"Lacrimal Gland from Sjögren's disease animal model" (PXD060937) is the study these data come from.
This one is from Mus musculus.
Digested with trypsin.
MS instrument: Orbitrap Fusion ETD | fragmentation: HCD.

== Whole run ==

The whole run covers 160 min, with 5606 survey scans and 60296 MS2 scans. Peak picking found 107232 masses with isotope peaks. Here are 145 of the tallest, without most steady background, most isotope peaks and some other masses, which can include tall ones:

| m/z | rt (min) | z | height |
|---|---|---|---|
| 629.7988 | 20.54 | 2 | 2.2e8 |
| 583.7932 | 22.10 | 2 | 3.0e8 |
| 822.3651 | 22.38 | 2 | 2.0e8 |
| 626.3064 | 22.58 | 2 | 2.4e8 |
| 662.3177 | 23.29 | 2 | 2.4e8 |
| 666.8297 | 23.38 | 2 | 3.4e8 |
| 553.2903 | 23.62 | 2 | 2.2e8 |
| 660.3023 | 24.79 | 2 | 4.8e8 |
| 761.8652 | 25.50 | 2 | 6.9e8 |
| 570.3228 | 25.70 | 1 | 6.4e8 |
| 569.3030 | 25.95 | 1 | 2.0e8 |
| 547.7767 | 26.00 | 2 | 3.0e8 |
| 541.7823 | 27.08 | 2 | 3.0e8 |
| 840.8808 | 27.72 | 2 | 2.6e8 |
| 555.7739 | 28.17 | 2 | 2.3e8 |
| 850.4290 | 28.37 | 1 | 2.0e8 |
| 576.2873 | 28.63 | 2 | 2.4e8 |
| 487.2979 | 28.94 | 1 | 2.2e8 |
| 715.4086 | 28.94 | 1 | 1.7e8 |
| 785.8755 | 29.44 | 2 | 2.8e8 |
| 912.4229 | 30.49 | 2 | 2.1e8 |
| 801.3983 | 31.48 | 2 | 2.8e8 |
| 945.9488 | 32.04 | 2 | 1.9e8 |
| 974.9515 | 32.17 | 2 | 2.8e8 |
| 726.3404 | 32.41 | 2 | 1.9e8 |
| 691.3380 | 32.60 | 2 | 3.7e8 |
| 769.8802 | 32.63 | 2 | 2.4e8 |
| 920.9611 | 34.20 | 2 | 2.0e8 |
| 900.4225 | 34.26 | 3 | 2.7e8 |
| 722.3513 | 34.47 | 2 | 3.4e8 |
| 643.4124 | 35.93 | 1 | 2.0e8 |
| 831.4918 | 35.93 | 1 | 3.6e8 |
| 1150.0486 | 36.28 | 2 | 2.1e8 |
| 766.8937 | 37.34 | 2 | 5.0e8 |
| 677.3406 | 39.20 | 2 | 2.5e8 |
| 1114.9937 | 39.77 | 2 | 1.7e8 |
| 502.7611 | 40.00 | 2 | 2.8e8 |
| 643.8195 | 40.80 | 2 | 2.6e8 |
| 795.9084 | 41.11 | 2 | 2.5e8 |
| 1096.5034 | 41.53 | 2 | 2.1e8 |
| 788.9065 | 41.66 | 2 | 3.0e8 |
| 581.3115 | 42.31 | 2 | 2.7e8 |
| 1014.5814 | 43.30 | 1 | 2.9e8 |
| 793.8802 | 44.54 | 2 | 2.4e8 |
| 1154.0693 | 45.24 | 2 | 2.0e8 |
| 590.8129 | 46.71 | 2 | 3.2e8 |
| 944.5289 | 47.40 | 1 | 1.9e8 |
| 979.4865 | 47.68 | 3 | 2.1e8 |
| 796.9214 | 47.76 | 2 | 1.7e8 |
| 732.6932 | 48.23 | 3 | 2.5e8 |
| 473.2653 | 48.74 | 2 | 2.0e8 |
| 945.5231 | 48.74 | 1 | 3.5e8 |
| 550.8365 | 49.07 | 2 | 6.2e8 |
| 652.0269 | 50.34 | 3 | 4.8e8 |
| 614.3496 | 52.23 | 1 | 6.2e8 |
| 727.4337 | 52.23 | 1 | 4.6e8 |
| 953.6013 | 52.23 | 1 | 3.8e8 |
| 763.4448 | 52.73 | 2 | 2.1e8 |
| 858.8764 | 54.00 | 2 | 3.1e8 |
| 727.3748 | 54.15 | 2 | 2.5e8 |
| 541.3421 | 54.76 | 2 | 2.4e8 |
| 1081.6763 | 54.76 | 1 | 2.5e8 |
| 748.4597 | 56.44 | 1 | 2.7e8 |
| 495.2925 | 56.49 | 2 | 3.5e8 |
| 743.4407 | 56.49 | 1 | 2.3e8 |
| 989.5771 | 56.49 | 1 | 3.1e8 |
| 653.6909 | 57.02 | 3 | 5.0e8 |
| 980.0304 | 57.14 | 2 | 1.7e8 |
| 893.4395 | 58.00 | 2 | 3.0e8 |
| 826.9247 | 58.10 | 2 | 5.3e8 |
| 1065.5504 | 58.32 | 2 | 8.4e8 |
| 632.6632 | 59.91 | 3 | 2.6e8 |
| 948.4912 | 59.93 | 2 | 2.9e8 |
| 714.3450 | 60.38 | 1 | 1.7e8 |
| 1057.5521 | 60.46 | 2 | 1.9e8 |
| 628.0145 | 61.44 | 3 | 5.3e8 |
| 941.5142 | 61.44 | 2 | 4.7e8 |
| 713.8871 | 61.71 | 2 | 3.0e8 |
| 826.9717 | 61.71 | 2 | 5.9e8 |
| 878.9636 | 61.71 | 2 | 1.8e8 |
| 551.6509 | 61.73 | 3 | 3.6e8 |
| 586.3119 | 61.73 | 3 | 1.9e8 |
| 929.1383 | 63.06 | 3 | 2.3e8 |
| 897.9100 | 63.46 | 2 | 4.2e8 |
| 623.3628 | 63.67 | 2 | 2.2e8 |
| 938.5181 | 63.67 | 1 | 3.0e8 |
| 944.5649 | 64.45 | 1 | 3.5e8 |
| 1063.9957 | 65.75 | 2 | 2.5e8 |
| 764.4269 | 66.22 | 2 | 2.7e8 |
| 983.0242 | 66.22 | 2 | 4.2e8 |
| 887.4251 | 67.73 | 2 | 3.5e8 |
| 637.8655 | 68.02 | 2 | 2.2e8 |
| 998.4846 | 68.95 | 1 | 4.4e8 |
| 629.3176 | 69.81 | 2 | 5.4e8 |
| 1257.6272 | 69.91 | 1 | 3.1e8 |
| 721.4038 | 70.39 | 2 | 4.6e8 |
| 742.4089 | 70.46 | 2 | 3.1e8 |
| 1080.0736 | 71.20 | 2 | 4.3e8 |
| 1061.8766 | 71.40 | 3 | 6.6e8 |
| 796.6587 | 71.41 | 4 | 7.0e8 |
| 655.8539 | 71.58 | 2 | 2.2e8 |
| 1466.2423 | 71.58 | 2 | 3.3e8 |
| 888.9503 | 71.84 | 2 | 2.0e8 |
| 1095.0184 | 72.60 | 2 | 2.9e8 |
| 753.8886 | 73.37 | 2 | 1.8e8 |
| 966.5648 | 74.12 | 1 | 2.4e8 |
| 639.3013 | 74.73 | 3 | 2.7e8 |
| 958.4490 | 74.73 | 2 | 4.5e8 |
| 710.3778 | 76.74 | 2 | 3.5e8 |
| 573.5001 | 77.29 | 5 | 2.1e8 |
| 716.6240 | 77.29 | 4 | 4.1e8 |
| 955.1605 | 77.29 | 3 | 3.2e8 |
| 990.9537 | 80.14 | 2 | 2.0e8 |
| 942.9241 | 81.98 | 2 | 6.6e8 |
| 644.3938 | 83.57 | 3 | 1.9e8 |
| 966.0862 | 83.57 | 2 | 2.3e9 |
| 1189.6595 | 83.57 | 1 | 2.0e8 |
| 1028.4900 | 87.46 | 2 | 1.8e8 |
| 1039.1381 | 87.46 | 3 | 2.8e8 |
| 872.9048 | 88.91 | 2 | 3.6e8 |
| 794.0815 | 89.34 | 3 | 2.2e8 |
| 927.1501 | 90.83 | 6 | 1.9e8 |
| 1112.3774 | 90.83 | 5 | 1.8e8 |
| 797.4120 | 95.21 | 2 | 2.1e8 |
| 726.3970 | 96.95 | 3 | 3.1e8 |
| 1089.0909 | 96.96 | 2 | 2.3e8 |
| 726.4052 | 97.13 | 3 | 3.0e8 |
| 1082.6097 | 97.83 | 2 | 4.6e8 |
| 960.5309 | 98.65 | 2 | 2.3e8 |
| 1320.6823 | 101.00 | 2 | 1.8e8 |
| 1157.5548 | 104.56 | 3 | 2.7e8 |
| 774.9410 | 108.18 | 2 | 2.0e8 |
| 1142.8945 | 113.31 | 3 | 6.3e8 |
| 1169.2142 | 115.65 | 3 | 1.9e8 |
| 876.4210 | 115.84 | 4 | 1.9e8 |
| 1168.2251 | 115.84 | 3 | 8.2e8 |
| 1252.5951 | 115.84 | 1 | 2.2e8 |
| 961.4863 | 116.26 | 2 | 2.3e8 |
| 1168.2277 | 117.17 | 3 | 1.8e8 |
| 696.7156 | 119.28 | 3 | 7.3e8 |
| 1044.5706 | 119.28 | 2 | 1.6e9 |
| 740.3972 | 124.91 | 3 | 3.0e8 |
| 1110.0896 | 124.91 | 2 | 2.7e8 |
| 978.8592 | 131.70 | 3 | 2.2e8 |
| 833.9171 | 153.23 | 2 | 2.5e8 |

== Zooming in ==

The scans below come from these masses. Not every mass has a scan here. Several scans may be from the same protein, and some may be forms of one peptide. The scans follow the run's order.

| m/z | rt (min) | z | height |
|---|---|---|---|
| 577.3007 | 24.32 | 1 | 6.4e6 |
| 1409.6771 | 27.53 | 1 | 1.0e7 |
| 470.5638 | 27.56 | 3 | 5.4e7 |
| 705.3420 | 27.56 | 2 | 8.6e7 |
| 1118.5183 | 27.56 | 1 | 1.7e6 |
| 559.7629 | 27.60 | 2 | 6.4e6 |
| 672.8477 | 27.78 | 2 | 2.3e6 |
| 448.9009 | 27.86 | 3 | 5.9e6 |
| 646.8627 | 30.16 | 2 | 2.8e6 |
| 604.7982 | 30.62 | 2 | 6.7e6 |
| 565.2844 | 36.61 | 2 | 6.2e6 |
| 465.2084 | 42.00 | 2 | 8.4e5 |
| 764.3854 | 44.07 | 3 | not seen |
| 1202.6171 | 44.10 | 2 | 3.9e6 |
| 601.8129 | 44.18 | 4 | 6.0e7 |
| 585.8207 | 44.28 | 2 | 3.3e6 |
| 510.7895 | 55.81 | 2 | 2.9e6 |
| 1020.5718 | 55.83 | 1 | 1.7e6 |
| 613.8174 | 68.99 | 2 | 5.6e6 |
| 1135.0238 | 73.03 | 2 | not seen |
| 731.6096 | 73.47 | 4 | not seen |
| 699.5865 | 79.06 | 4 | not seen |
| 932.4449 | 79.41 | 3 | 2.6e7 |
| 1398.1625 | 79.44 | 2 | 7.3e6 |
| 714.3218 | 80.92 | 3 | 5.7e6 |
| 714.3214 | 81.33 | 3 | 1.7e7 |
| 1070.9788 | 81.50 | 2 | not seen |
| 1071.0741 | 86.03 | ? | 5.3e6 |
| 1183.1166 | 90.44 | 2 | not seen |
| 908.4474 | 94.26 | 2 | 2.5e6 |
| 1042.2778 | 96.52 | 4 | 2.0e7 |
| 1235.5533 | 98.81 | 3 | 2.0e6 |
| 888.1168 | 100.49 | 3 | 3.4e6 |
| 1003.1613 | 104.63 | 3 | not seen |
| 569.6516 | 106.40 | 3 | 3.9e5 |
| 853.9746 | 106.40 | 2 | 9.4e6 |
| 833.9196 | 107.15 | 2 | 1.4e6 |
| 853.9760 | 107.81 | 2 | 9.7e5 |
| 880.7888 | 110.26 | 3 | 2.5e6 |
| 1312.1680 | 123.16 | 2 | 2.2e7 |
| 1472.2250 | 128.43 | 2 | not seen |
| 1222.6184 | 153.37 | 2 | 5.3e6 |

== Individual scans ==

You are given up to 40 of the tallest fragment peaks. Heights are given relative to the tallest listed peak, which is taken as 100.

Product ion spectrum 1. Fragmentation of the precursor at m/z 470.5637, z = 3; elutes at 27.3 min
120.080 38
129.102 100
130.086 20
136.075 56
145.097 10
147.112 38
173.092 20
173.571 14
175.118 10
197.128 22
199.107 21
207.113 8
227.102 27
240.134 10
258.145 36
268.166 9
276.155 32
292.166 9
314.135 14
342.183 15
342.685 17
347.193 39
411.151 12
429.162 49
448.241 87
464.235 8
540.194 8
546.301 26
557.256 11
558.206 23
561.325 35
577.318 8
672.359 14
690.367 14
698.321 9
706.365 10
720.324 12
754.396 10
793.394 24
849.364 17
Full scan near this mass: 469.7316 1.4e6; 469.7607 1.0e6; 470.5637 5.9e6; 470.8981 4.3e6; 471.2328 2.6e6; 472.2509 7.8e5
Ion assignments: {"y1-H2O": 129.102, "y4": 448.241, "imm Y": 136.075, "int PESD": 429.162, "y3": 347.193, "y1": 147.112, "y2-H2O": 258.145, "y5": 561.325, "y2": 276.155, "int PE": 227.102, "int PESDE": 558.206, "int PE-CO": 199.107, "y1-NH3": 130.086, "int TA": 173.092, "b7": 849.364, "int PES": 314.135, "y6": 690.367, "y6-H2O": 672.359, "b6": 720.324, "int TA-CO": 145.097, "b2": 292.166}
Top candidate: YKPESDELTAEK
Probability: 0.99
Protein: Protein disulfide-isomerase (P4hb, P09103)

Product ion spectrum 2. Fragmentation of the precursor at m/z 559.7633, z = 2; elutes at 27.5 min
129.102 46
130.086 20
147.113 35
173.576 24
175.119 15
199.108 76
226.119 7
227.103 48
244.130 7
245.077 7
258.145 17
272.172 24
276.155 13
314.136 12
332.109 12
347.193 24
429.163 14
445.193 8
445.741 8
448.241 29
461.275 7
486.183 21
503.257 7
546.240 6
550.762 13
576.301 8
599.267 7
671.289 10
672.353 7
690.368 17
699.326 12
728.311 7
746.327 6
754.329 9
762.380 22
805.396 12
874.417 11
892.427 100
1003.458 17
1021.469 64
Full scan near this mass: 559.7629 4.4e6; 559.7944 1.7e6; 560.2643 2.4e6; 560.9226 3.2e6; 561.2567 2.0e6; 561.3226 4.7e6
Against scan 1, this peptide measures about 291.16 Da lighter. Shared peaks include that scan's y1, y2, y3, y4 and y6. Moved by the same mass: that scan's b6 to 429.163 (b4 here).
Ion assignments: {"y8": 892.427, "a2": 199.108, "y9": 1021.469, "b2": 227.103, "y1-H2O": 129.102, "y1": 147.113, "y4": 448.241, "y3": 347.193, "y1-NH3": 130.086, "y6": 690.368, "y9-H2O": 1003.458, "y2-H2O": 258.145, "b4": 429.163, "precursor-H2O++": 550.762, "y2": 276.155, "y7": 805.396, "b3": 314.136, "int ESD": 332.109, "y8-H2O": 874.417, "b6": 671.289, "b7-H2O": 754.329, "int SDEL": 445.193, "int DE": 245.077, "y6-H2O": 672.353}
Top candidate: PESDELTAEK
Probability: 0.99
Protein: Protein disulfide-isomerase (P4hb, P09103)

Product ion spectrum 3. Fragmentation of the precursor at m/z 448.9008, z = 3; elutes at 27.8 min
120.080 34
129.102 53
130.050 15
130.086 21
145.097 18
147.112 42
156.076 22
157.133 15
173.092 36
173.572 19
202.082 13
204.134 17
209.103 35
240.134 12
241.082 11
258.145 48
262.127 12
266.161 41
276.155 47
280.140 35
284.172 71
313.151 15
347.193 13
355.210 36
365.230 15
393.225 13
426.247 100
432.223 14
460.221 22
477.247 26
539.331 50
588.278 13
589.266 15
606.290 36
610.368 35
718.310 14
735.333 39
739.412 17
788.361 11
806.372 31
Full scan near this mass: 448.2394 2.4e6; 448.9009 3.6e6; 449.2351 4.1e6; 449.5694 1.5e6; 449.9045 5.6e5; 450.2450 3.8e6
Ion assignments: {"y4": 426.247, "y2": 284.172, "y1-H2O": 129.102, "y5": 539.331, "y1": 147.112, "y2-H2O": 266.161, "b6": 735.333, "b5": 606.290, "y3": 355.210, "int AAH": 280.140, "y6": 610.368, "int AH": 209.103, "imm F": 120.080, "b7": 806.372, "b4": 477.247, "y1-NH3": 130.086, "y7": 739.412, "b5-NH3": 589.266, "b3-NH3": 313.151, "b6-NH3": 718.310, "int LAAH": 393.225, "b5-H2O": 588.278, "int SN": 202.082, "b7-H2O": 788.361}
Top candidate: KSNFEEALAAHK
Probability: 0.99
Protein: Protein disulfide-isomerase (P4hb, P09103)

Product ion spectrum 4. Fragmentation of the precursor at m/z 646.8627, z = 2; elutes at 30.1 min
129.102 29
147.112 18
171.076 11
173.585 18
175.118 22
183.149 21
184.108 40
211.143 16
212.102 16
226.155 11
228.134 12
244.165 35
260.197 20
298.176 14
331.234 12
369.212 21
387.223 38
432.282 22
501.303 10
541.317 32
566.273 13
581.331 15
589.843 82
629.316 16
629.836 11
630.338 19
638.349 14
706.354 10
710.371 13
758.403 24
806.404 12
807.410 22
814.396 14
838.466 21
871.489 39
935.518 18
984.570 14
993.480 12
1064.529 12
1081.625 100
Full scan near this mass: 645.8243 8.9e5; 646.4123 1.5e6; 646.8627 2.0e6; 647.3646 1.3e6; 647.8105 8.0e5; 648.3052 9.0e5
Ion assignments: {"y9": 1081.625, "y10++": 589.843, "a2": 184.108, "y7": 871.489, "y2": 244.165, "y9++": 541.317, "y1-H2O": 129.102, "y6": 758.403, "int PI-CO": 183.149, "y1": 147.112, "b2": 212.102, "int PI": 211.143, "y10-NH3++": 581.331, "y8": 984.570, "precursor-NH3++": 638.349, "int PIIQEE": 710.371, "y2-H2O": 226.155, "y4": 501.303}
Top candidate: NPPIIQEEKPK
Probability: 0.99
Protein: Protein disulfide-isomerase A3 (Pdia3, P27773)

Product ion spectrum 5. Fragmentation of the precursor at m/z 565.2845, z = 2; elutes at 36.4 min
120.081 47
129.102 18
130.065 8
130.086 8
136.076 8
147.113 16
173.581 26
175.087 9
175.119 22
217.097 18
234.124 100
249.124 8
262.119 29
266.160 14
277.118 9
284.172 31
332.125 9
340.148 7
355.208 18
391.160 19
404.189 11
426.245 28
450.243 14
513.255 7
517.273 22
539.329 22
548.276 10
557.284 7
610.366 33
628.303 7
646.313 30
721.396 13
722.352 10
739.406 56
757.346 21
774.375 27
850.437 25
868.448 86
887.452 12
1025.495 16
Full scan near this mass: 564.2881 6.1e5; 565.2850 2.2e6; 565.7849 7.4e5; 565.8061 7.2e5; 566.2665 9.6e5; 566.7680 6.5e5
Compared with scan 3, the neutral mass is about 215.13 Da lighter. The peaks in common include scan 3's y1, y2, y3, y4, y5, y6 and y7. Shifted by that mass: scan 3's b4 to 262.119 (b2 here), b5 to 391.160 (b3 here).
Ion assignments: {"a2": 234.124, "y8": 868.448, "y7": 739.406, "imm F": 120.081, "y6": 610.366, "y2": 284.172, "b2": 262.119, "y4": 426.245, "y8-H2O": 850.437, "y5": 539.329, "b7-H2O": 757.346, "b3": 391.160, "y1-H2O": 129.102, "y3": 355.208, "y1": 147.113, "y2-H2O": 266.160, "y7-H2O": 721.396, "int FE": 277.118, "y1-NH3": 130.086, "int FE-CO": 249.124}
Top candidate: NFEEALAAHK
Probability: 0.99
Protein: Protein disulfide-isomerase (P4hb, P09103)

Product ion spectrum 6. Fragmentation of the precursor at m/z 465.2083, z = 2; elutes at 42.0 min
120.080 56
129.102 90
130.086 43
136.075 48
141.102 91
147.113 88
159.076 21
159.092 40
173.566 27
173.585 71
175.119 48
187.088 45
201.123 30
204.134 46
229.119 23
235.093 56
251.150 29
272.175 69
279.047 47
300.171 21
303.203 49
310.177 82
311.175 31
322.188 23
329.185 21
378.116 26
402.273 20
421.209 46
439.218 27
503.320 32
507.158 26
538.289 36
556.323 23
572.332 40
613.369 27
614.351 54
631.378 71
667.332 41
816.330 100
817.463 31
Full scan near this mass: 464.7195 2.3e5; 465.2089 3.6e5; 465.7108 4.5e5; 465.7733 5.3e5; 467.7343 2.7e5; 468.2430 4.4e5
Ion assignments: {"y6": 816.330, "y1-H2O": 129.102, "y1": 147.113, "y2": 310.177, "a2": 235.093, "imm Y": 136.075, "y3-H2O": 421.209, "y1-NH3": 130.086, "y5": 667.332, "y4": 538.289, "y3": 439.218, "int C(mmts)EVE": 507.158, "int C(mmts)EV": 378.116}
Top candidate: IC(mmts)EVEYK
Probability: 0.99
Protein: Deoxynucleoside triphosphate triphosphohydrolase SAMHD1 (Samhd1, Q60710)

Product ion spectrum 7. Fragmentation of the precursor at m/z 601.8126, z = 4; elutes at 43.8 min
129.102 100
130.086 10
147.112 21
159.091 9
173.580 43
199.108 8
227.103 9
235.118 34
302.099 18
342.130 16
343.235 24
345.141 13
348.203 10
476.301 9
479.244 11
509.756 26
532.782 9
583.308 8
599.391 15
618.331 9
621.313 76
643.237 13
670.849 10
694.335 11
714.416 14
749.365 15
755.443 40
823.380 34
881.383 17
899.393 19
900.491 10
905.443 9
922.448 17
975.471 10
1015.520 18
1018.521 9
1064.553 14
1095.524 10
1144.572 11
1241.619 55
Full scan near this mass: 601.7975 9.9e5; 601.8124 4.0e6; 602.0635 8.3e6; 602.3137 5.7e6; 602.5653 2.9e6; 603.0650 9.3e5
Ion assignments: {"y1-H2O": 129.102, "y10++": 621.313, "y10": 1241.619, "y3": 343.235, "y1": 147.112, "y8": 1015.520, "int PED": 342.130, "y5": 599.391, "y6": 714.416, "b9": 1064.553, "int SQE": 345.141, "int PEDWD": 643.237, "int PHLM": 479.244, "int PHLMSQ": 694.335, "y9": 1144.572, "int PHL": 348.203, "y1-NH3": 130.086, "y11++": 670.849, "y7": 900.491, "b9++": 532.782, "b4": 476.301, "imm W": 159.091}
Top candidate: IKPHLMSQEVPEDWDKQPVK
Probability: 0.99
Protein: Protein disulfide-isomerase (P4hb, P09103)

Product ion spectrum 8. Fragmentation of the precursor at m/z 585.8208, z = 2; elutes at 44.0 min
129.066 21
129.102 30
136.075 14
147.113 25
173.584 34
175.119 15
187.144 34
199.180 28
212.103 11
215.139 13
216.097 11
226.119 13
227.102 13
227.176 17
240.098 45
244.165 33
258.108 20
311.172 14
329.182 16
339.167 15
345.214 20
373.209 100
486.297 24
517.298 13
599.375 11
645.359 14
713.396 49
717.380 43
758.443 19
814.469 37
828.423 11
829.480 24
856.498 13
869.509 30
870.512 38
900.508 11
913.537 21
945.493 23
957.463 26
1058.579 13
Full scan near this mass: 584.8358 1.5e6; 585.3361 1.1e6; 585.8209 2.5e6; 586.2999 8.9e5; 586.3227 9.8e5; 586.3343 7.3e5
Ion assignments: {"y3": 373.209, "b2-H2O": 240.098, "y7": 814.469, "y1-H2O": 129.102, "y1": 147.113, "y4": 486.297, "y8": 913.537, "b2": 258.108, "a3": 329.182, "b3-H2O": 339.167, "y5": 599.375}
Top candidate: EQVSQLLPEK
Probability: 0.99
Protein: Deoxynucleoside triphosphate triphosphohydrolase SAMHD1 (Samhd1, Q60710)

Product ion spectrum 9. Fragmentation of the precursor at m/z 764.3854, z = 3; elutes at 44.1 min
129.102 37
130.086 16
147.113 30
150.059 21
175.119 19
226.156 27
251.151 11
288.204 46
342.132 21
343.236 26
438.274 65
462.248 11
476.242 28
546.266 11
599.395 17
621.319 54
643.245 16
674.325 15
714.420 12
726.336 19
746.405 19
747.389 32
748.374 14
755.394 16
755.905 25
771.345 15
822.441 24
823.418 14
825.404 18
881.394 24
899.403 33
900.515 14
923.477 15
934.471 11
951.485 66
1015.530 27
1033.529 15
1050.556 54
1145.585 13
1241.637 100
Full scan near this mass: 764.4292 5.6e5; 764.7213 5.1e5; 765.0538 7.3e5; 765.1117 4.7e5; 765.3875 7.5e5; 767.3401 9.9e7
Compared with scan 7, the neutral mass is about 113.09 Da lighter. The peaks in common include scan 7's y1, y3, y5, y6, y8, y10 and y10++. Shifted by that mass, divided by the ion's charge: scan 7's b9 to 951.485 (b8 here), b9++ to 476.242 (b8++ here).
Ion assignments: {"y10": 1241.637, "b8": 951.485, "y10++": 621.319, "b9": 1050.556, "y1-H2O": 129.102, "y1": 147.113, "b8++": 476.242, "b2": 226.156, "y8": 1015.530, "y3": 343.236, "b7": 822.441, "int PED": 342.132, "y5": 599.395, "int PEDWD": 643.245, "y1-NH3": 130.086, "b9-NH3": 1033.529, "y7": 900.515, "y6": 714.420, "int HL": 251.151, "b8-NH3": 934.471}
Top candidate: KPHLMSQEVPEDWDKQPVK
Probability: 0.99
Protein: Protein disulfide-isomerase (P4hb, P09103)

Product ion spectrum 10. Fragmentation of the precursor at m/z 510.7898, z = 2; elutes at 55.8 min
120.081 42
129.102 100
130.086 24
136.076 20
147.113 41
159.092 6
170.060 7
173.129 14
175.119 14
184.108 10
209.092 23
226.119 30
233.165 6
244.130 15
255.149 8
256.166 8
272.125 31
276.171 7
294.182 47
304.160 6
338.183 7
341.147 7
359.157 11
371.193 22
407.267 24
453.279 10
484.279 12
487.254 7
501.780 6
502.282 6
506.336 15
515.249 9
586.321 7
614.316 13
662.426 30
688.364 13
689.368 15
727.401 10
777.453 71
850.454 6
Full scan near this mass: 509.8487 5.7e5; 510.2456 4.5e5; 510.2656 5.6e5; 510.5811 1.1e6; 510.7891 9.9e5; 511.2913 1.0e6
Ion assignments: {"y1-H2O": 129.102, "y7": 777.453, "y2": 294.182, "imm F": 120.081, "y1": 147.113, "int DGV": 272.125, "y6": 662.426, "b2-H2O": 226.119, "y1-NH3": 130.086, "y3": 407.267, "int DGVV": 371.193, "b2": 244.130, "y4": 506.336, "b6": 614.316, "b3": 359.157, "y8++": 453.279, "b7": 727.401, "b5": 515.249, "int GVV": 256.166, "y2-H2O": 276.171, "a5": 487.254, "b3-H2O": 341.147, "a6": 586.321, "precursor-NH3++": 502.282}
Top candidate: DKDGVVLFK
Probability: 0.99
Protein: Protein disulfide-isomerase (P4hb, P09103)

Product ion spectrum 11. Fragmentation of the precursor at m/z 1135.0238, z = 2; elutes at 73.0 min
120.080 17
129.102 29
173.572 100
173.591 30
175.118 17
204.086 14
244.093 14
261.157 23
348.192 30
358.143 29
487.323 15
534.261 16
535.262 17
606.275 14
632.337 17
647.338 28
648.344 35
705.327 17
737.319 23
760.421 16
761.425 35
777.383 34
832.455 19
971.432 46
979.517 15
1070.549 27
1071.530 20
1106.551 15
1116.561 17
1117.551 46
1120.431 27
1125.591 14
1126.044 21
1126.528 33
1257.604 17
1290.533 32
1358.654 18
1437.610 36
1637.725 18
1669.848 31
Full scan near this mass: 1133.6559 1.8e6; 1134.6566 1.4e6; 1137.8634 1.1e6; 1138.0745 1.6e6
Ion assignments: {"y8": 971.432, "y12": 1437.610, "precursor-NH3++": 1126.528, "y11": 1290.533, "int SIF": 348.192, "y1-H2O": 129.102, "y9": 1120.431, "y2": 261.157, "y6": 737.319, "precursor-H2O++": 1126.044, "b7": 832.455, "y14": 1637.725, "imm F": 120.080, "b5": 632.337, "b8": 979.517, "y5": 606.275}
Top candidate: KFIQDSIFGLC(mmts)PHMTEDNK
Probability: 0.90
Protein: Protein disulfide-isomerase A3 (Pdia3, P27773)

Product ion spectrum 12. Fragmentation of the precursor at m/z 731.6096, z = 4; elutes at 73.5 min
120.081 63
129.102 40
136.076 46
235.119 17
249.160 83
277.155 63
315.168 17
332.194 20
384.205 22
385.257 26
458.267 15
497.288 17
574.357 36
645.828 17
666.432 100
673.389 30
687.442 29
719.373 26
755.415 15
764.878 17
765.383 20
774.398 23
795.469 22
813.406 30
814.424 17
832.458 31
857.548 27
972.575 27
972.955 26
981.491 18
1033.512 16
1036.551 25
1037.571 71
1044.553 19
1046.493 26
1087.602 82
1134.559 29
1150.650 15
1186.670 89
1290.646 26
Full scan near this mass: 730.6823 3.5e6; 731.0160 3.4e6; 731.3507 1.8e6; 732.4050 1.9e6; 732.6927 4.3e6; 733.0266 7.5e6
Ion assignments: {"imm F": 120.081, "y1-H2O": 129.102, "b7": 832.458, "y6": 673.389, "y14++": 813.406, "y18++": 1046.493, "b6": 719.373, "y17++": 972.955, "b9": 1036.551, "y3": 332.194, "y13++ isotope": 765.383, "y3-NH3": 315.168, "y13++": 764.878, "y8++": 458.267}
Top candidate: KFIQDSIFGLC(mmts)PHMTEDNKDLIQGK
Probability: 0.90
Protein: Protein disulfide-isomerase A3 (Pdia3, P27773)
Apparently also in the isolation window: VFHLPTTTFIGGQEPALPLR/3 at m/z 732.07, with b3 384.205, y3 385.257, b4 497.288, y6 666.432, y7 795.469, y10 1037.571, b9 1044.553

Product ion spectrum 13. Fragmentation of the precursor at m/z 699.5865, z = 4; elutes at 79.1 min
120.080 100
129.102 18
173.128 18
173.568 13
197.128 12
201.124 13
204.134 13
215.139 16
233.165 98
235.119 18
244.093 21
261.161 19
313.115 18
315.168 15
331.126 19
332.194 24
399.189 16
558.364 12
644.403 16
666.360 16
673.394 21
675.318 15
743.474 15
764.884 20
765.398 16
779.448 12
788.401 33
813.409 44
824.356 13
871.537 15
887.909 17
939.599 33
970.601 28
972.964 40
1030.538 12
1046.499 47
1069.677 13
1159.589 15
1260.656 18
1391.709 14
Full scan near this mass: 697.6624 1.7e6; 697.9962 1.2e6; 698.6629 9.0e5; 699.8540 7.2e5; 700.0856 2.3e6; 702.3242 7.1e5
Compared with scan 12, the neutral mass is about 128.09 Da lighter. The peaks in common include that scan's y3, y6, y13++, y14++, y17++ and y18++.
Ion assignments: {"imm F": 120.080, "a2": 233.165, "y18++": 1046.499, "y14++": 813.409, "y17++": 972.964, "y3": 332.194, "int QD": 244.093, "y6": 673.394, "y13++": 764.884, "b2": 261.161, "int QDS": 331.126, "y11": 1260.656, "int QDS-H2O": 313.115, "int SI-CO": 173.128, "y1-H2O": 129.102, "int PH": 235.119, "y15++": 887.909, "y3-NH3": 315.168, "y10": 1159.589, "y12": 1391.709, "y2": 204.134, "int SI": 201.124, "y5": 558.364}
Top candidate: FIQDSIFGLC(mmts)PHMTEDNKDLIQGK
Probability: 0.99
Protein: Protein disulfide-isomerase A3 (Pdia3, P27773)

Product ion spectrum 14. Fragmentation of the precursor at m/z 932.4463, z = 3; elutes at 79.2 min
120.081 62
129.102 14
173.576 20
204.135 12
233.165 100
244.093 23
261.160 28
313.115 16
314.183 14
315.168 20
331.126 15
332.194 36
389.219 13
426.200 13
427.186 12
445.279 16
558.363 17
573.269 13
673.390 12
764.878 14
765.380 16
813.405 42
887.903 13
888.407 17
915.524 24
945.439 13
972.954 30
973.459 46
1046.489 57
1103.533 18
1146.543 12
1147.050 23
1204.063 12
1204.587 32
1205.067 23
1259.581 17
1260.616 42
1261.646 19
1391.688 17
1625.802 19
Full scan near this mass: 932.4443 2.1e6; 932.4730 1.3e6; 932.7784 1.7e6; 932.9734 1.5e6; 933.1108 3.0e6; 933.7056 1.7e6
The same neutral mass as scan 13, at another charge and at about the same time. Shared peaks include scan 13's y5, y6, y12, y13++, y14++, y15++, y17++ and y18++.
Ion assignments: {"a2": 233.165, "imm F": 120.081, "y18++": 1046.489, "y17++ isotope": 973.459, "y14++": 813.405, "y3": 332.194, "y17++": 972.954, "b2": 261.160, "y8": 915.524, "y20++ isotope": 1147.050, "int QD": 244.093, "y3-NH3": 315.168, "y14": 1625.802, "y5": 558.363, "y12": 1391.688, "y15++ isotope": 888.407, "y22-NH3++": 1259.581, "int QDS-H2O": 313.115, "y4": 445.279, "y13++ isotope": 765.380, "int QDS": 331.126, "y1-H2O": 129.102, "y3-H2O": 314.183, "y13++": 764.878, "b3": 389.219, "y15++": 887.903, "b5-H2O": 573.269, "y21++": 1204.063, "y20++": 1146.543, "y6": 673.390, "y2": 204.135}
Top candidate: FIQDSIFGLC(mmts)PHMTEDNKDLIQGK
Probability: 0.99
Protein: Protein disulfide-isomerase A3 (Pdia3, P27773)

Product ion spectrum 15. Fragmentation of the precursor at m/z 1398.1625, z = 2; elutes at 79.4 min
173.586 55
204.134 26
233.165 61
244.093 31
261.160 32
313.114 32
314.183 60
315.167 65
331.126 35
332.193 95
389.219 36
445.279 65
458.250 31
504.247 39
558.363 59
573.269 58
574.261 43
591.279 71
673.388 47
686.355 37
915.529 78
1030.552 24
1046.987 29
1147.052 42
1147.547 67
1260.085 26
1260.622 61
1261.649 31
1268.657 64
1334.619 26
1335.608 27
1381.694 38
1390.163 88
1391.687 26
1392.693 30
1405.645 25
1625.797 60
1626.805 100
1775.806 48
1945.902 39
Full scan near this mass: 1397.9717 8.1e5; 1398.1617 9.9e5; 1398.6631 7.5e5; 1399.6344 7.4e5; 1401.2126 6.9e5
The same neutral mass as scan 13, at another charge and at about the same time. Recurring here: scan 13's b2, y2, y3, y5, y6 and y12.
Ion assignments: {"y14 isotope": 1626.805, "y3": 332.193, "y8": 915.529, "b5": 591.279, "y4": 445.279, "y3-NH3": 315.167, "a2": 233.165, "y14": 1625.797, "y3-H2O": 314.183, "y5": 558.363, "b5-H2O": 573.269, "y6": 673.388, "b4": 504.247, "b6-H2O": 686.355, "b3": 389.219, "int QDS": 331.126, "b2": 261.160, "int QDS-H2O": 313.114, "int QD": 244.093, "y12 isotope": 1392.693, "y2": 204.134, "y12": 1391.687, "y9": 1030.552}
Top candidate: FIQDSIFGLC(mmts)PHMTEDNKDLIQGK
Probability: 0.99
Protein: Protein disulfide-isomerase A3 (Pdia3, P27773)

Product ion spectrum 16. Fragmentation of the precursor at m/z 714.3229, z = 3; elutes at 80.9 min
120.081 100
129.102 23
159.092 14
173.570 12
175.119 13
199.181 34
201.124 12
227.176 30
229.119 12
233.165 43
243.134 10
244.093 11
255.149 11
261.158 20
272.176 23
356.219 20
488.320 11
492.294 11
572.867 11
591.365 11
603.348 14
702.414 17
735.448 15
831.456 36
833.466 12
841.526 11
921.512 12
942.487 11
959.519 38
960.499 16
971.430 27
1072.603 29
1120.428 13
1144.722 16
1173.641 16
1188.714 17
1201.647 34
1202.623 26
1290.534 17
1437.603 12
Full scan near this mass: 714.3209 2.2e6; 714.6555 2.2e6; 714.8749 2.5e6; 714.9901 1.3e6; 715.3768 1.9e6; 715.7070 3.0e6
Compared with scan 11, this peptide measures about 128.09 Da lighter. Shared peaks include that scan's y8, y9, y11 and y12.
Ion assignments: {"imm F": 120.081, "a2": 233.165, "y8": 971.430, "y1-H2O": 129.102, "b2": 261.158, "y11": 1290.534, "y9": 1120.428, "y12": 1437.603}
Top candidate: FIQDSIFGLC(mmts)PHMTEDNK
Probability: 0.90
Protein: Protein disulfide-isomerase A3 (Pdia3, P27773)
Apparently also in the isolation window: FSQMLHPIFEEASDVIKEEYPDKNQVVFAR/5 at m/z 714.16, with y1 175.119, y4 492.294, y5 591.365, y7 833.466, y10 1173.641

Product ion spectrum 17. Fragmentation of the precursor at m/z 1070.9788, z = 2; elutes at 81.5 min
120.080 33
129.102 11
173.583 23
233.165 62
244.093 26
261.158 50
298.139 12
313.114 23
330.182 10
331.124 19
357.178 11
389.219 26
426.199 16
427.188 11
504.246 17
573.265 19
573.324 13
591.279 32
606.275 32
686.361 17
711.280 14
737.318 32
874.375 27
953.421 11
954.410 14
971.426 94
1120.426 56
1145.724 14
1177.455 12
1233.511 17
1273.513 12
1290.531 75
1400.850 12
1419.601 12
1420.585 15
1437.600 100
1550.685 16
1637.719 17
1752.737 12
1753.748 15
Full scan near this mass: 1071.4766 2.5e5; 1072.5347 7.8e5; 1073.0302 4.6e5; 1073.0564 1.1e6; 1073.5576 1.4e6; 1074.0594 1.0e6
Same neutral mass as scan 16, at another charge. Recurring here: that scan's b2, y8, y9, y11 and y12.
Ion assignments: {"y12": 1437.600, "y8": 971.426, "y11": 1290.531, "a2": 233.165, "y9": 1120.426, "b2": 261.158, "imm F": 120.080, "y5": 606.275, "b5": 591.279, "y6": 737.318, "y7": 874.375, "int QD": 244.093, "b3": 389.219, "int QDS-H2O": 313.114, "int QDS": 331.124, "b5-H2O": 573.265, "y14": 1637.719, "b4": 504.246, "y10": 1233.511, "y13": 1550.685, "y15 isotope": 1753.748, "y12-NH3": 1420.585, "int PHMTED": 711.280, "y8-NH3": 954.410, "y15": 1752.737, "y11-NH3": 1273.513, "y12-H2O": 1419.601, "y8-H2O": 953.421, "int IQD": 357.178, "y1-H2O": 129.102}
Top candidate: FIQDSIFGLC(mmts)PHMTEDNK
Probability: 0.99
Protein: Protein disulfide-isomerase A3 (Pdia3, P27773)

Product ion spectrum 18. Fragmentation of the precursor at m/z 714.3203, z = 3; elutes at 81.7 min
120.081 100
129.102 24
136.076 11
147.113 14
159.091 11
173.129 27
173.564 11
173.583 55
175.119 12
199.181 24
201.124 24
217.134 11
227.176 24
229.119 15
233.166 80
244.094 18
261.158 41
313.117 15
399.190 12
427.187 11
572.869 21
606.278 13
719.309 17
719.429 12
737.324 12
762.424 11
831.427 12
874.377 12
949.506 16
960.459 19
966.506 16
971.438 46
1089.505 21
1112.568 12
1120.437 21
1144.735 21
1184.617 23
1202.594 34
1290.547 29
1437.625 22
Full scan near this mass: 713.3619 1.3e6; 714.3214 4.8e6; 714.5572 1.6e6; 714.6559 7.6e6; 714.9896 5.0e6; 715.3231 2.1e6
The same neutral mass as scan 17, in a different charge state and at about the same time. Shared peaks include scan 17's b2, y5, y6, y7, y8, y9, y11 and y12.
Ion assignments: {"imm F": 120.081, "a2": 233.166, "y8": 971.438, "b2": 261.158, "y11": 1290.547, "int SI-CO": 173.129, "int SI": 201.124, "y1-H2O": 129.102, "y12": 1437.625, "y9": 1120.437, "int QD": 244.094, "y12++": 719.309, "y1": 147.113, "y5": 606.278, "y7": 874.377, "y6": 737.324}
Top candidate: FIQDSIFGLC(mmts)PHMTEDNK
Probability: 0.99
Protein: Protein disulfide-isomerase A3 (Pdia3, P27773)

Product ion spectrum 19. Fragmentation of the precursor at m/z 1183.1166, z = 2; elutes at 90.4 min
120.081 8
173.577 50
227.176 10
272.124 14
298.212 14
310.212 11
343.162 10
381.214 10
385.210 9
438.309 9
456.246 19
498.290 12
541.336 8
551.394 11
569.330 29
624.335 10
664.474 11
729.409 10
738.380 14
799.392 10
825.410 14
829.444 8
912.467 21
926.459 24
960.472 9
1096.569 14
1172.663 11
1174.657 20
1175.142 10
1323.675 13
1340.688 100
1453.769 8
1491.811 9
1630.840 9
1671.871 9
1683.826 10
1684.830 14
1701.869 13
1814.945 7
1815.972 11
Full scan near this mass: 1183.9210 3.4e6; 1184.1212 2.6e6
Ion assignments: {"y13": 1340.688, "b6": 569.330, "y9": 926.459, "b9": 912.467, "b3": 298.212, "y16 isotope": 1684.830, "y7": 738.380, "int AAE": 272.124, "y8": 825.410, "y11": 1096.569, "b5": 498.290, "int AAEA": 343.162, "y6": 624.335, "y3": 381.214, "y16": 1683.826, "b2": 227.176, "int LAAE": 385.210, "y14": 1453.769, "imm F": 120.081, "a6": 541.336}
Top candidate: LLAAEAIDDIPFGITSNSGVFSK
Probability: 0.99
Protein: Protein disulfide-isomerase (P4hb, P09103)

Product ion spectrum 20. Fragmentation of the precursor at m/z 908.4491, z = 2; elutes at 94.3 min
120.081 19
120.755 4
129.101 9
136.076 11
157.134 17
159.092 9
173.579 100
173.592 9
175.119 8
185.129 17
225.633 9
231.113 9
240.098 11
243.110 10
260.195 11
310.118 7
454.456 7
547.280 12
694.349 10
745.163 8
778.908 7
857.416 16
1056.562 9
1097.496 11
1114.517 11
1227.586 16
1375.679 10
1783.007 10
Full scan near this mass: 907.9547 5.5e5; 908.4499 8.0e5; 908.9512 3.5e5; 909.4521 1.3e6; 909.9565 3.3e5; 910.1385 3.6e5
Ion assignments: {"imm F": 120.081, "a2": 157.134, "b2": 185.129, "y7": 857.416, "y10": 1227.586, "y5": 547.280, "y9-NH3": 1097.496, "y9": 1114.517, "imm Y": 136.076, "y2": 260.195, "y6": 694.349}
Top candidate: ALEQFLQEYFDGN(deam)LK
Probability: 0.85
Close rivals: other (0.15)
Protein: Protein disulfide-isomerase A3 (Pdia3, P27773)

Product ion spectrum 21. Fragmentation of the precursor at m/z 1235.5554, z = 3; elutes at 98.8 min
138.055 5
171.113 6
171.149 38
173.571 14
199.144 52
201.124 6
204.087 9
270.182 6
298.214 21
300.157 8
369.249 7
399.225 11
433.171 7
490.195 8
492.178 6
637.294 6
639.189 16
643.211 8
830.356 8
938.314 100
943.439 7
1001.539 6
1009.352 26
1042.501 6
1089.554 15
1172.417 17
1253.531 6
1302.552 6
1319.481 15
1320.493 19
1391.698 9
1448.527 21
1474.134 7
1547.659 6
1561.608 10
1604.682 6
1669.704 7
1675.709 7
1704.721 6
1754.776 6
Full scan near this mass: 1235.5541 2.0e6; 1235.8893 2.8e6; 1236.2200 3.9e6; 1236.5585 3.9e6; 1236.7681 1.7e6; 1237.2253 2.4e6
Ion assignments: {"y7": 938.314, "b2": 199.144, "a2": 171.149, "y8": 1009.352, "b3": 298.214, "y11": 1448.527, "y10 isotope": 1320.493, "y9": 1172.417, "y5": 639.189, "y10": 1319.481, "int VVAE": 399.225, "y12": 1561.608, "y4": 490.195, "int VAE": 300.157, "int P(ox)WC(mmts)GH": 643.211, "b4": 369.249, "y3": 433.171, "int VA": 171.113, "int VVA": 270.182}
Top candidate: VVVAENFDDIVNEEDKDVLIEFYAP(ox)WC(mmts)GHC(mmts)K
Probability: 0.35
Close rivals: other (0.65)
Protein: Protein disulfide-isomerase A3 (Pdia3, P27773), if the peptide is right

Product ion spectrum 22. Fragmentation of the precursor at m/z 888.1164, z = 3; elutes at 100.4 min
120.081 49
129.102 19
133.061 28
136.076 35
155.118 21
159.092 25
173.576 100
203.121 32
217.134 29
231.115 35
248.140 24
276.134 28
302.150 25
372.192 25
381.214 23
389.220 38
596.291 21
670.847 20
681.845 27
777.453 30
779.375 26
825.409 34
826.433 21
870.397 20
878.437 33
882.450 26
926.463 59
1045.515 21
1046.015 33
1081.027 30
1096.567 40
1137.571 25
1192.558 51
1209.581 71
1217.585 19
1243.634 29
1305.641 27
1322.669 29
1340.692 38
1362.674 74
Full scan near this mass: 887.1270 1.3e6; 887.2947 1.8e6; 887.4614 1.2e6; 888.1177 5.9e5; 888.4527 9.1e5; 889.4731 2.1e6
Ion assignments: {"b11": 1209.581, "y9": 926.463, "b11-NH3": 1192.558, "imm F": 120.081, "y11": 1096.567, "b3": 389.220, "y13": 1340.692, "y8": 825.409, "y20++ isotope": 1046.015, "y21++": 1081.027, "y12": 1243.634, "b12": 1322.669, "b2": 276.134, "b12-NH3": 1305.641, "precursor-NH3+++": 882.450, "int PFG": 302.150, "y22++": 1137.571, "b3-NH3": 372.192, "a2": 248.140, "y3": 381.214, "y20++": 1045.515, "y13++": 670.847, "y1-H2O": 129.102}
Top candidate: QFLLAAEAIDDIPFGITSNSGVFSK and a sodium ion in place of a proton (+21.982 Da), position not fixed by the fragments
Probability: 0.40
Close rivals: other (0.60)
Protein: Protein disulfide-isomerase (P4hb, P09103), if the peptide is right

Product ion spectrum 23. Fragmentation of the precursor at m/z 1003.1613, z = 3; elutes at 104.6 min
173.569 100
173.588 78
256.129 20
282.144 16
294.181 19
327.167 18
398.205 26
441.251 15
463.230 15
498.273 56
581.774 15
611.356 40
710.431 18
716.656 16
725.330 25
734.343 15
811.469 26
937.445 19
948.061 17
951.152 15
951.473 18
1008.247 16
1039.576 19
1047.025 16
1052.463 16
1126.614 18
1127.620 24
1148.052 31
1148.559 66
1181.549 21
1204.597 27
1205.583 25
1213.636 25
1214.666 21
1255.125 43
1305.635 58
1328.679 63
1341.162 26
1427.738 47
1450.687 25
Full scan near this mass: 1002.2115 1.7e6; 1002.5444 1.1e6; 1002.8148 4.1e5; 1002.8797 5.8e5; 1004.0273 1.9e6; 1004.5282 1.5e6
Ion assignments: {"y22++ isotope": 1148.559, "y12": 1328.679, "y25++": 1305.635, "y4": 498.273, "y13": 1427.738, "y24++": 1255.125, "y5": 611.356, "y22++": 1148.052, "y23++": 1204.597, "y26++": 1341.162, "y7": 811.469, "b5": 398.205, "y11": 1213.636, "y10 isotope": 1127.620, "b3": 256.129, "y2": 294.181, "y9": 1039.576, "b4": 327.167, "y10": 1126.614, "y6": 710.431, "y20++": 1047.025, "y3": 441.251}
Top candidate: TGPAATTLSDTAAAESLVDSSEVTVIGFFK with a sodium ion in place of a proton (+21.982 Da) (unlocalised)
Probability: 0.90
Protein: Protein disulfide-isomerase (P4hb, P09103)

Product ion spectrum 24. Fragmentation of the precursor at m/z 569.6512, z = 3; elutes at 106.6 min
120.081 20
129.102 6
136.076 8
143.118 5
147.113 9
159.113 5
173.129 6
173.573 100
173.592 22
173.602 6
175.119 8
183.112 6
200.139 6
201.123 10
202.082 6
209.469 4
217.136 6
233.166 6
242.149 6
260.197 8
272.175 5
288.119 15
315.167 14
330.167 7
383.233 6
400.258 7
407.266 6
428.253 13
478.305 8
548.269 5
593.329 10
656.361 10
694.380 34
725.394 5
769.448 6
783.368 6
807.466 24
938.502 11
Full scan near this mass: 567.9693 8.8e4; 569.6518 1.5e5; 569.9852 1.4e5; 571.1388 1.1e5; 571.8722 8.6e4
Ion assignments: {"y6": 694.380, "y7": 807.466, "imm F": 120.081, "int TDA": 288.119, "b3": 315.167, "b4": 428.253, "y8": 938.502, "b2": 201.123, "y5": 593.329, "b6": 656.361, "y1": 147.113, "y4": 478.305, "y2": 260.197, "int ITD": 330.167, "a4": 400.258, "y1-H2O": 129.102, "a2": 173.129, "y3": 407.266, "int SN": 202.082, "b2-H2O": 183.112, "b7": 769.448}
Top candidate: ISNLIDIMITDAFLK
Probability: 0.99
Protein: Deoxynucleoside triphosphate triphosphohydrolase SAMHD1 (Samhd1, Q60710)

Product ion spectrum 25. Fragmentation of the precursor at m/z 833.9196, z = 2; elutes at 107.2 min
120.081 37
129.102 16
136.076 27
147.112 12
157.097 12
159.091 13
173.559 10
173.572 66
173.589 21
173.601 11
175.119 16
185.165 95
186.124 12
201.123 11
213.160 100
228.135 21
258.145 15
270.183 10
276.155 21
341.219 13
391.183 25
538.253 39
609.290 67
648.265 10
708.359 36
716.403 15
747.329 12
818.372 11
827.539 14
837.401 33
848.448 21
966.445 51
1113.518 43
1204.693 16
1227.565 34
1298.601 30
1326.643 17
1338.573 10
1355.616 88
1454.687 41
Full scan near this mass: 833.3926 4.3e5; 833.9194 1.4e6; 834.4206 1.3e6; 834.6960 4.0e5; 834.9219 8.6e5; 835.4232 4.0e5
Ion assignments: {"b2": 213.160, "a2": 185.165, "y12": 1355.616, "y5": 609.290, "y8": 966.445, "y9": 1113.518, "y13": 1454.687, "y4": 538.253, "imm F": 120.081, "y6": 708.359, "y10": 1227.565, "y7": 837.401, "y11": 1298.601, "y3": 391.183, "int VGA": 228.135, "y2": 276.155, "y1-H2O": 129.102, "y2-H2O": 258.145, "int LVGA": 341.219, "int VG": 157.097, "y1": 147.112, "y12-NH3": 1338.573, "int LVG": 270.183}
Top candidate: VLVGANFEEVAFDEK
Probability: 0.99
Protein: Protein disulfide-isomerase (P4hb, P09103)

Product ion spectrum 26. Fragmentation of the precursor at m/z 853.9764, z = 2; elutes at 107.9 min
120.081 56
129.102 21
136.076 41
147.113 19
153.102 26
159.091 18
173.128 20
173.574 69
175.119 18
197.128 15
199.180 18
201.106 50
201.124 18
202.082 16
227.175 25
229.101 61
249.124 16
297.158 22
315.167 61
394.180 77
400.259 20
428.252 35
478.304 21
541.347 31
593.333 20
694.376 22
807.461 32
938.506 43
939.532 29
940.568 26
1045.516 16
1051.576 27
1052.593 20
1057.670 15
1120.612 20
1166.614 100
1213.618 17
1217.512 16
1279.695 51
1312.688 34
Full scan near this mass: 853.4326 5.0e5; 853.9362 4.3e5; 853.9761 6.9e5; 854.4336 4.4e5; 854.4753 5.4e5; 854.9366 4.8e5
The same neutral mass as scan 24, in a different charge state. Recurring here: that scan's b3, b4, y1, y4, y5, y6, y7 and y8.
Ion assignments: {"y10": 1166.614, "b3": 315.167, "imm F": 120.081, "y11": 1279.695, "y8": 938.506, "b4": 428.252, "y7": 807.461, "y9": 1051.576, "int LI": 227.175, "y6": 694.376, "b3-H2O": 297.158, "y4": 478.304, "y1-H2O": 129.102, "y5": 593.333, "a4": 400.259, "a2": 173.128, "y1": 147.113, "b2": 201.124, "int LI-CO": 199.180, "int SN": 202.082}
Top candidate: ISNLIDIMITDAFLK
Probability: 0.99
Protein: Deoxynucleoside triphosphate triphosphohydrolase SAMHD1 (Samhd1, Q60710)

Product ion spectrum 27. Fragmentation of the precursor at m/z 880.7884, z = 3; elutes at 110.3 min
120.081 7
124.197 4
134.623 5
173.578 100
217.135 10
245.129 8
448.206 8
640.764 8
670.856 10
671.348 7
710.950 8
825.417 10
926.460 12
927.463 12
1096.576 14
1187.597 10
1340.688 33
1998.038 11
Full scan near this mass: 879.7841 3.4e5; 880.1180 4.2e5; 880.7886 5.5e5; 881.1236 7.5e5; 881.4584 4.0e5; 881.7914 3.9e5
Relative to scan 19, this peptide measures about 275.12 Da heavier. The peaks in common include scan 19's y8, y9, y11 and y13. Shifted by that mass: that scan's b9 to 1187.597 (b11 here).
Ion assignments: {"y13": 1340.688, "y11": 1096.576, "y9 isotope": 927.463, "y9": 926.460, "y13++": 670.856, "y8": 825.417, "b11": 1187.597, "imm F": 120.081}
Top candidate: QFLLAAEAIDDIPFGITSNSGVFSK
Probability: 0.60
Close rivals: other (0.40)
Protein: Protein disulfide-isomerase (P4hb, P09103), if the peptide is right

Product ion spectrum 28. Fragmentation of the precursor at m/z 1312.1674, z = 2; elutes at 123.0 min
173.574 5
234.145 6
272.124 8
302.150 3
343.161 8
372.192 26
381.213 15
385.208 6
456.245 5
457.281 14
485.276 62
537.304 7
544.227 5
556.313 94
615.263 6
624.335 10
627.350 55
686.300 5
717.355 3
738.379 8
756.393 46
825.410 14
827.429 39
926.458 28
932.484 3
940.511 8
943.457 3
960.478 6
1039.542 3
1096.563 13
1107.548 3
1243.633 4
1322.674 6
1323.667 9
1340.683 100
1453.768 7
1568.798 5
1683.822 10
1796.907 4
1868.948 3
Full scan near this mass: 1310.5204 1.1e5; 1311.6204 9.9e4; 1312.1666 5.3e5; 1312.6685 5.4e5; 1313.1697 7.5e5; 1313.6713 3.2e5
Against scan 19, the neutral mass is about 258.10 Da heavier. Recurring here: that scan's y6, y7, y8, y9, y11, y13, y14 and y16. Shifted by that mass: that scan's b2 to 485.276 (b4 here), b3 to 556.313 (b5 here), b5 to 756.393 (b7 here), b6 to 827.429 (b8 here).
Ion assignments: {"y13": 1340.683, "b5": 556.313, "b4": 485.276, "b6": 627.350, "b7": 756.393, "b8": 827.429, "y9": 926.458, "b3": 372.192, "y3": 381.213, "y8": 825.410, "a4": 457.281, "y11": 1096.563, "y6": 624.335, "y16": 1683.822, "y13-NH3": 1323.667, "int AAEA": 343.161, "int AAE": 272.124, "y7": 738.379, "b9": 940.511, "y5": 537.304, "y14": 1453.768, "y2": 234.145, "int LAAE": 385.208, "y13-H2O": 1322.674, "y15": 1568.798, "y17": 1796.907, "y12": 1243.633, "y10": 1039.542, "int PFG": 302.150}
Top candidate: (pyro)-QFLLAAEAIDDIPFGITSNSGVFSK
Probability: 0.99
Protein: Protein disulfide-isomerase (P4hb, P09103)

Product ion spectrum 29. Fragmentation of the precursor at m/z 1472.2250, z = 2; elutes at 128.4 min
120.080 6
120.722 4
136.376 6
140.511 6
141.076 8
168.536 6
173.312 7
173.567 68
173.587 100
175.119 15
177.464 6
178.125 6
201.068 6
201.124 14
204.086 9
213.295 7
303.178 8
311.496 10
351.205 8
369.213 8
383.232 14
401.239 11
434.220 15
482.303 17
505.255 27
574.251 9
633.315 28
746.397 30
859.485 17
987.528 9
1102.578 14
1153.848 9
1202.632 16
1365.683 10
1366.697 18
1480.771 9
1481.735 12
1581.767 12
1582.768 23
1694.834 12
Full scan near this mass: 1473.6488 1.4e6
Ion assignments: {"y6": 746.397, "y5": 633.315, "y4": 505.255, "y7": 859.485, "b5-H2O": 482.303, "y10": 1202.632, "y3": 434.220, "y1": 175.119, "b4-H2O": 383.232, "b2": 201.124, "y14": 1694.834, "y13": 1581.767, "b4": 401.239, "y11": 1365.683, "y8": 987.528, "y2": 303.178, "imm F": 120.080}
Top candidate: SLLSVFEEDAGTLTDYTNQLLQAMQR
Probability: 0.99
Protein: DCC-interacting protein 13-beta (Appl2, Q8K3G9)

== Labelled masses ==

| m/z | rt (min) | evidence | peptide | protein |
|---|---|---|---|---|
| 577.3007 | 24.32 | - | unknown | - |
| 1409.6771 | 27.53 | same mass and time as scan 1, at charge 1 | YKPESDELTAEK | P4hb |
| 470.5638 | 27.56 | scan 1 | YKPESDELTAEK | P4hb |
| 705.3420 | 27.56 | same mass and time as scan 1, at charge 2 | YKPESDELTAEK | P4hb |
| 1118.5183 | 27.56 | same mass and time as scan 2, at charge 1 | PESDELTAEK | P4hb |
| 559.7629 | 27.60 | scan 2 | PESDELTAEK | P4hb |
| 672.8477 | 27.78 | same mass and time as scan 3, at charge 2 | KSNFEEALAAHK | P4hb |
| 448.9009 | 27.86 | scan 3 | KSNFEEALAAHK | P4hb |
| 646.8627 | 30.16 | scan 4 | NPPIIQEEKPK | Pdia3 |
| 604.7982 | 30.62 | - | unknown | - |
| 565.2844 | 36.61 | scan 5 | NFEEALAAHK | P4hb |
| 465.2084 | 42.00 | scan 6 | IC(mmts)EVEYK | Samhd1 |
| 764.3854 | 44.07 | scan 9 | KPHLMSQEVPEDWDKQPVK | P4hb |
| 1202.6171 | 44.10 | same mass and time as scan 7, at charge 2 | IKPHLMSQEVPEDWDKQPVK | P4hb |
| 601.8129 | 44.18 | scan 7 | IKPHLMSQEVPEDWDKQPVK | P4hb |
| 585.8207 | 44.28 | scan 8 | EQVSQLLPEK | Samhd1 |
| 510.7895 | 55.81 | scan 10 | DKDGVVLFK | P4hb |
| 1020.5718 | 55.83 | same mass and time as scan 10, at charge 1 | DKDGVVLFK | P4hb |
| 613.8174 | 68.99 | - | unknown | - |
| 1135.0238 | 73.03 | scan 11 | KFIQDSIFGLC(mmts)PHMTEDNK | Pdia3 |
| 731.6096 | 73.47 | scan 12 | KFIQDSIFGLC(mmts)PHMTEDNKDLIQGK | Pdia3 |
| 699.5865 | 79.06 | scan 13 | FIQDSIFGLC(mmts)PHMTEDNKDLIQGK | Pdia3 |
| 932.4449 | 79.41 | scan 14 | FIQDSIFGLC(mmts)PHMTEDNKDLIQGK | Pdia3 |
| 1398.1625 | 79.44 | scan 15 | FIQDSIFGLC(mmts)PHMTEDNKDLIQGK | Pdia3 |
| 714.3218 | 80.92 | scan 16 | FIQDSIFGLC(mmts)PHMTEDNK | Pdia3 |
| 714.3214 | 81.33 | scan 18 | FIQDSIFGLC(mmts)PHMTEDNK | Pdia3 |
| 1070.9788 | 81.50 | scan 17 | FIQDSIFGLC(mmts)PHMTEDNK | Pdia3 |
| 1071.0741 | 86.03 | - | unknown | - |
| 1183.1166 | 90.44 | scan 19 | LLAAEAIDDIPFGITSNSGVFSK | P4hb |
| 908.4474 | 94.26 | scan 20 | ALEQFLQEYFDGN(deam)LK | Pdia3 |
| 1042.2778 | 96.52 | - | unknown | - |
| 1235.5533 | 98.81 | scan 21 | VVVAENFDDIVNEEDKDVLIEFYAP(ox)WC(mmts)GHC(mmts)K (only a guess) | Pdia3, if the peptide is right |
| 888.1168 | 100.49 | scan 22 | QFLLAAEAIDDIPFGITSNSGVFSK with a sodium ion in place of a proton (+21.982 Da) (unlocalised) (only a guess) | P4hb, if the peptide is right |
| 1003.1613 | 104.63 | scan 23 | TGPAATTLSDTAAAESLVDSSEVTVIGFFK + a sodium ion in place of a proton (+21.982 Da) (site open) | P4hb |
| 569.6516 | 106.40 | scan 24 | ISNLIDIMITDAFLK | Samhd1 |
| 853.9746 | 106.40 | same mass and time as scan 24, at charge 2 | ISNLIDIMITDAFLK | Samhd1 |
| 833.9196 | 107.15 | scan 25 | VLVGANFEEVAFDEK | P4hb |
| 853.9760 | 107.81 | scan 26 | ISNLIDIMITDAFLK | Samhd1 |
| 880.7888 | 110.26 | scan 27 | QFLLAAEAIDDIPFGITSNSGVFSK (uncertain) | P4hb, if the peptide is right |
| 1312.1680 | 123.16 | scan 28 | (pyro)-QFLLAAEAIDDIPFGITSNSGVFSK | P4hb |
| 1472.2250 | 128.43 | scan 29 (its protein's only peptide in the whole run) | SLLSVFEEDAGTLTDYTNQLLQAMQR | Appl2 (rests on one peptide) |
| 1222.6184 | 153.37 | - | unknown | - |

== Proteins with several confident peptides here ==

- Scans 1, 2, 3, 5, 7, 9, 10, 19, 23, 25 and 28: 11 peptides of Protein disulfide-isomerase (P4hb, P09103). These scans cover residues 33-44, 135-164, 173-197, 201-209, 329-340 and 353-387 of its 509 residues. Scans 22 and 27 may belong here too.
- Scans 4, 11, 12, 13, 14, 15, 16, 17, 18 and 20: 6 peptides of Protein disulfide-isomerase A3 (Pdia3, P27773). These scans cover residues 234-258, 348-362 and 486-496 of its 505 residues. Scan 21 may belong here too.
- Scans 6, 8, 24 and 26: 3 peptides of Deoxynucleoside triphosphate triphosphohydrolase SAMHD1 (Samhd1, Q60710). These scans cover residues 372-378, 421-435 and 577-586 of its 658 residues.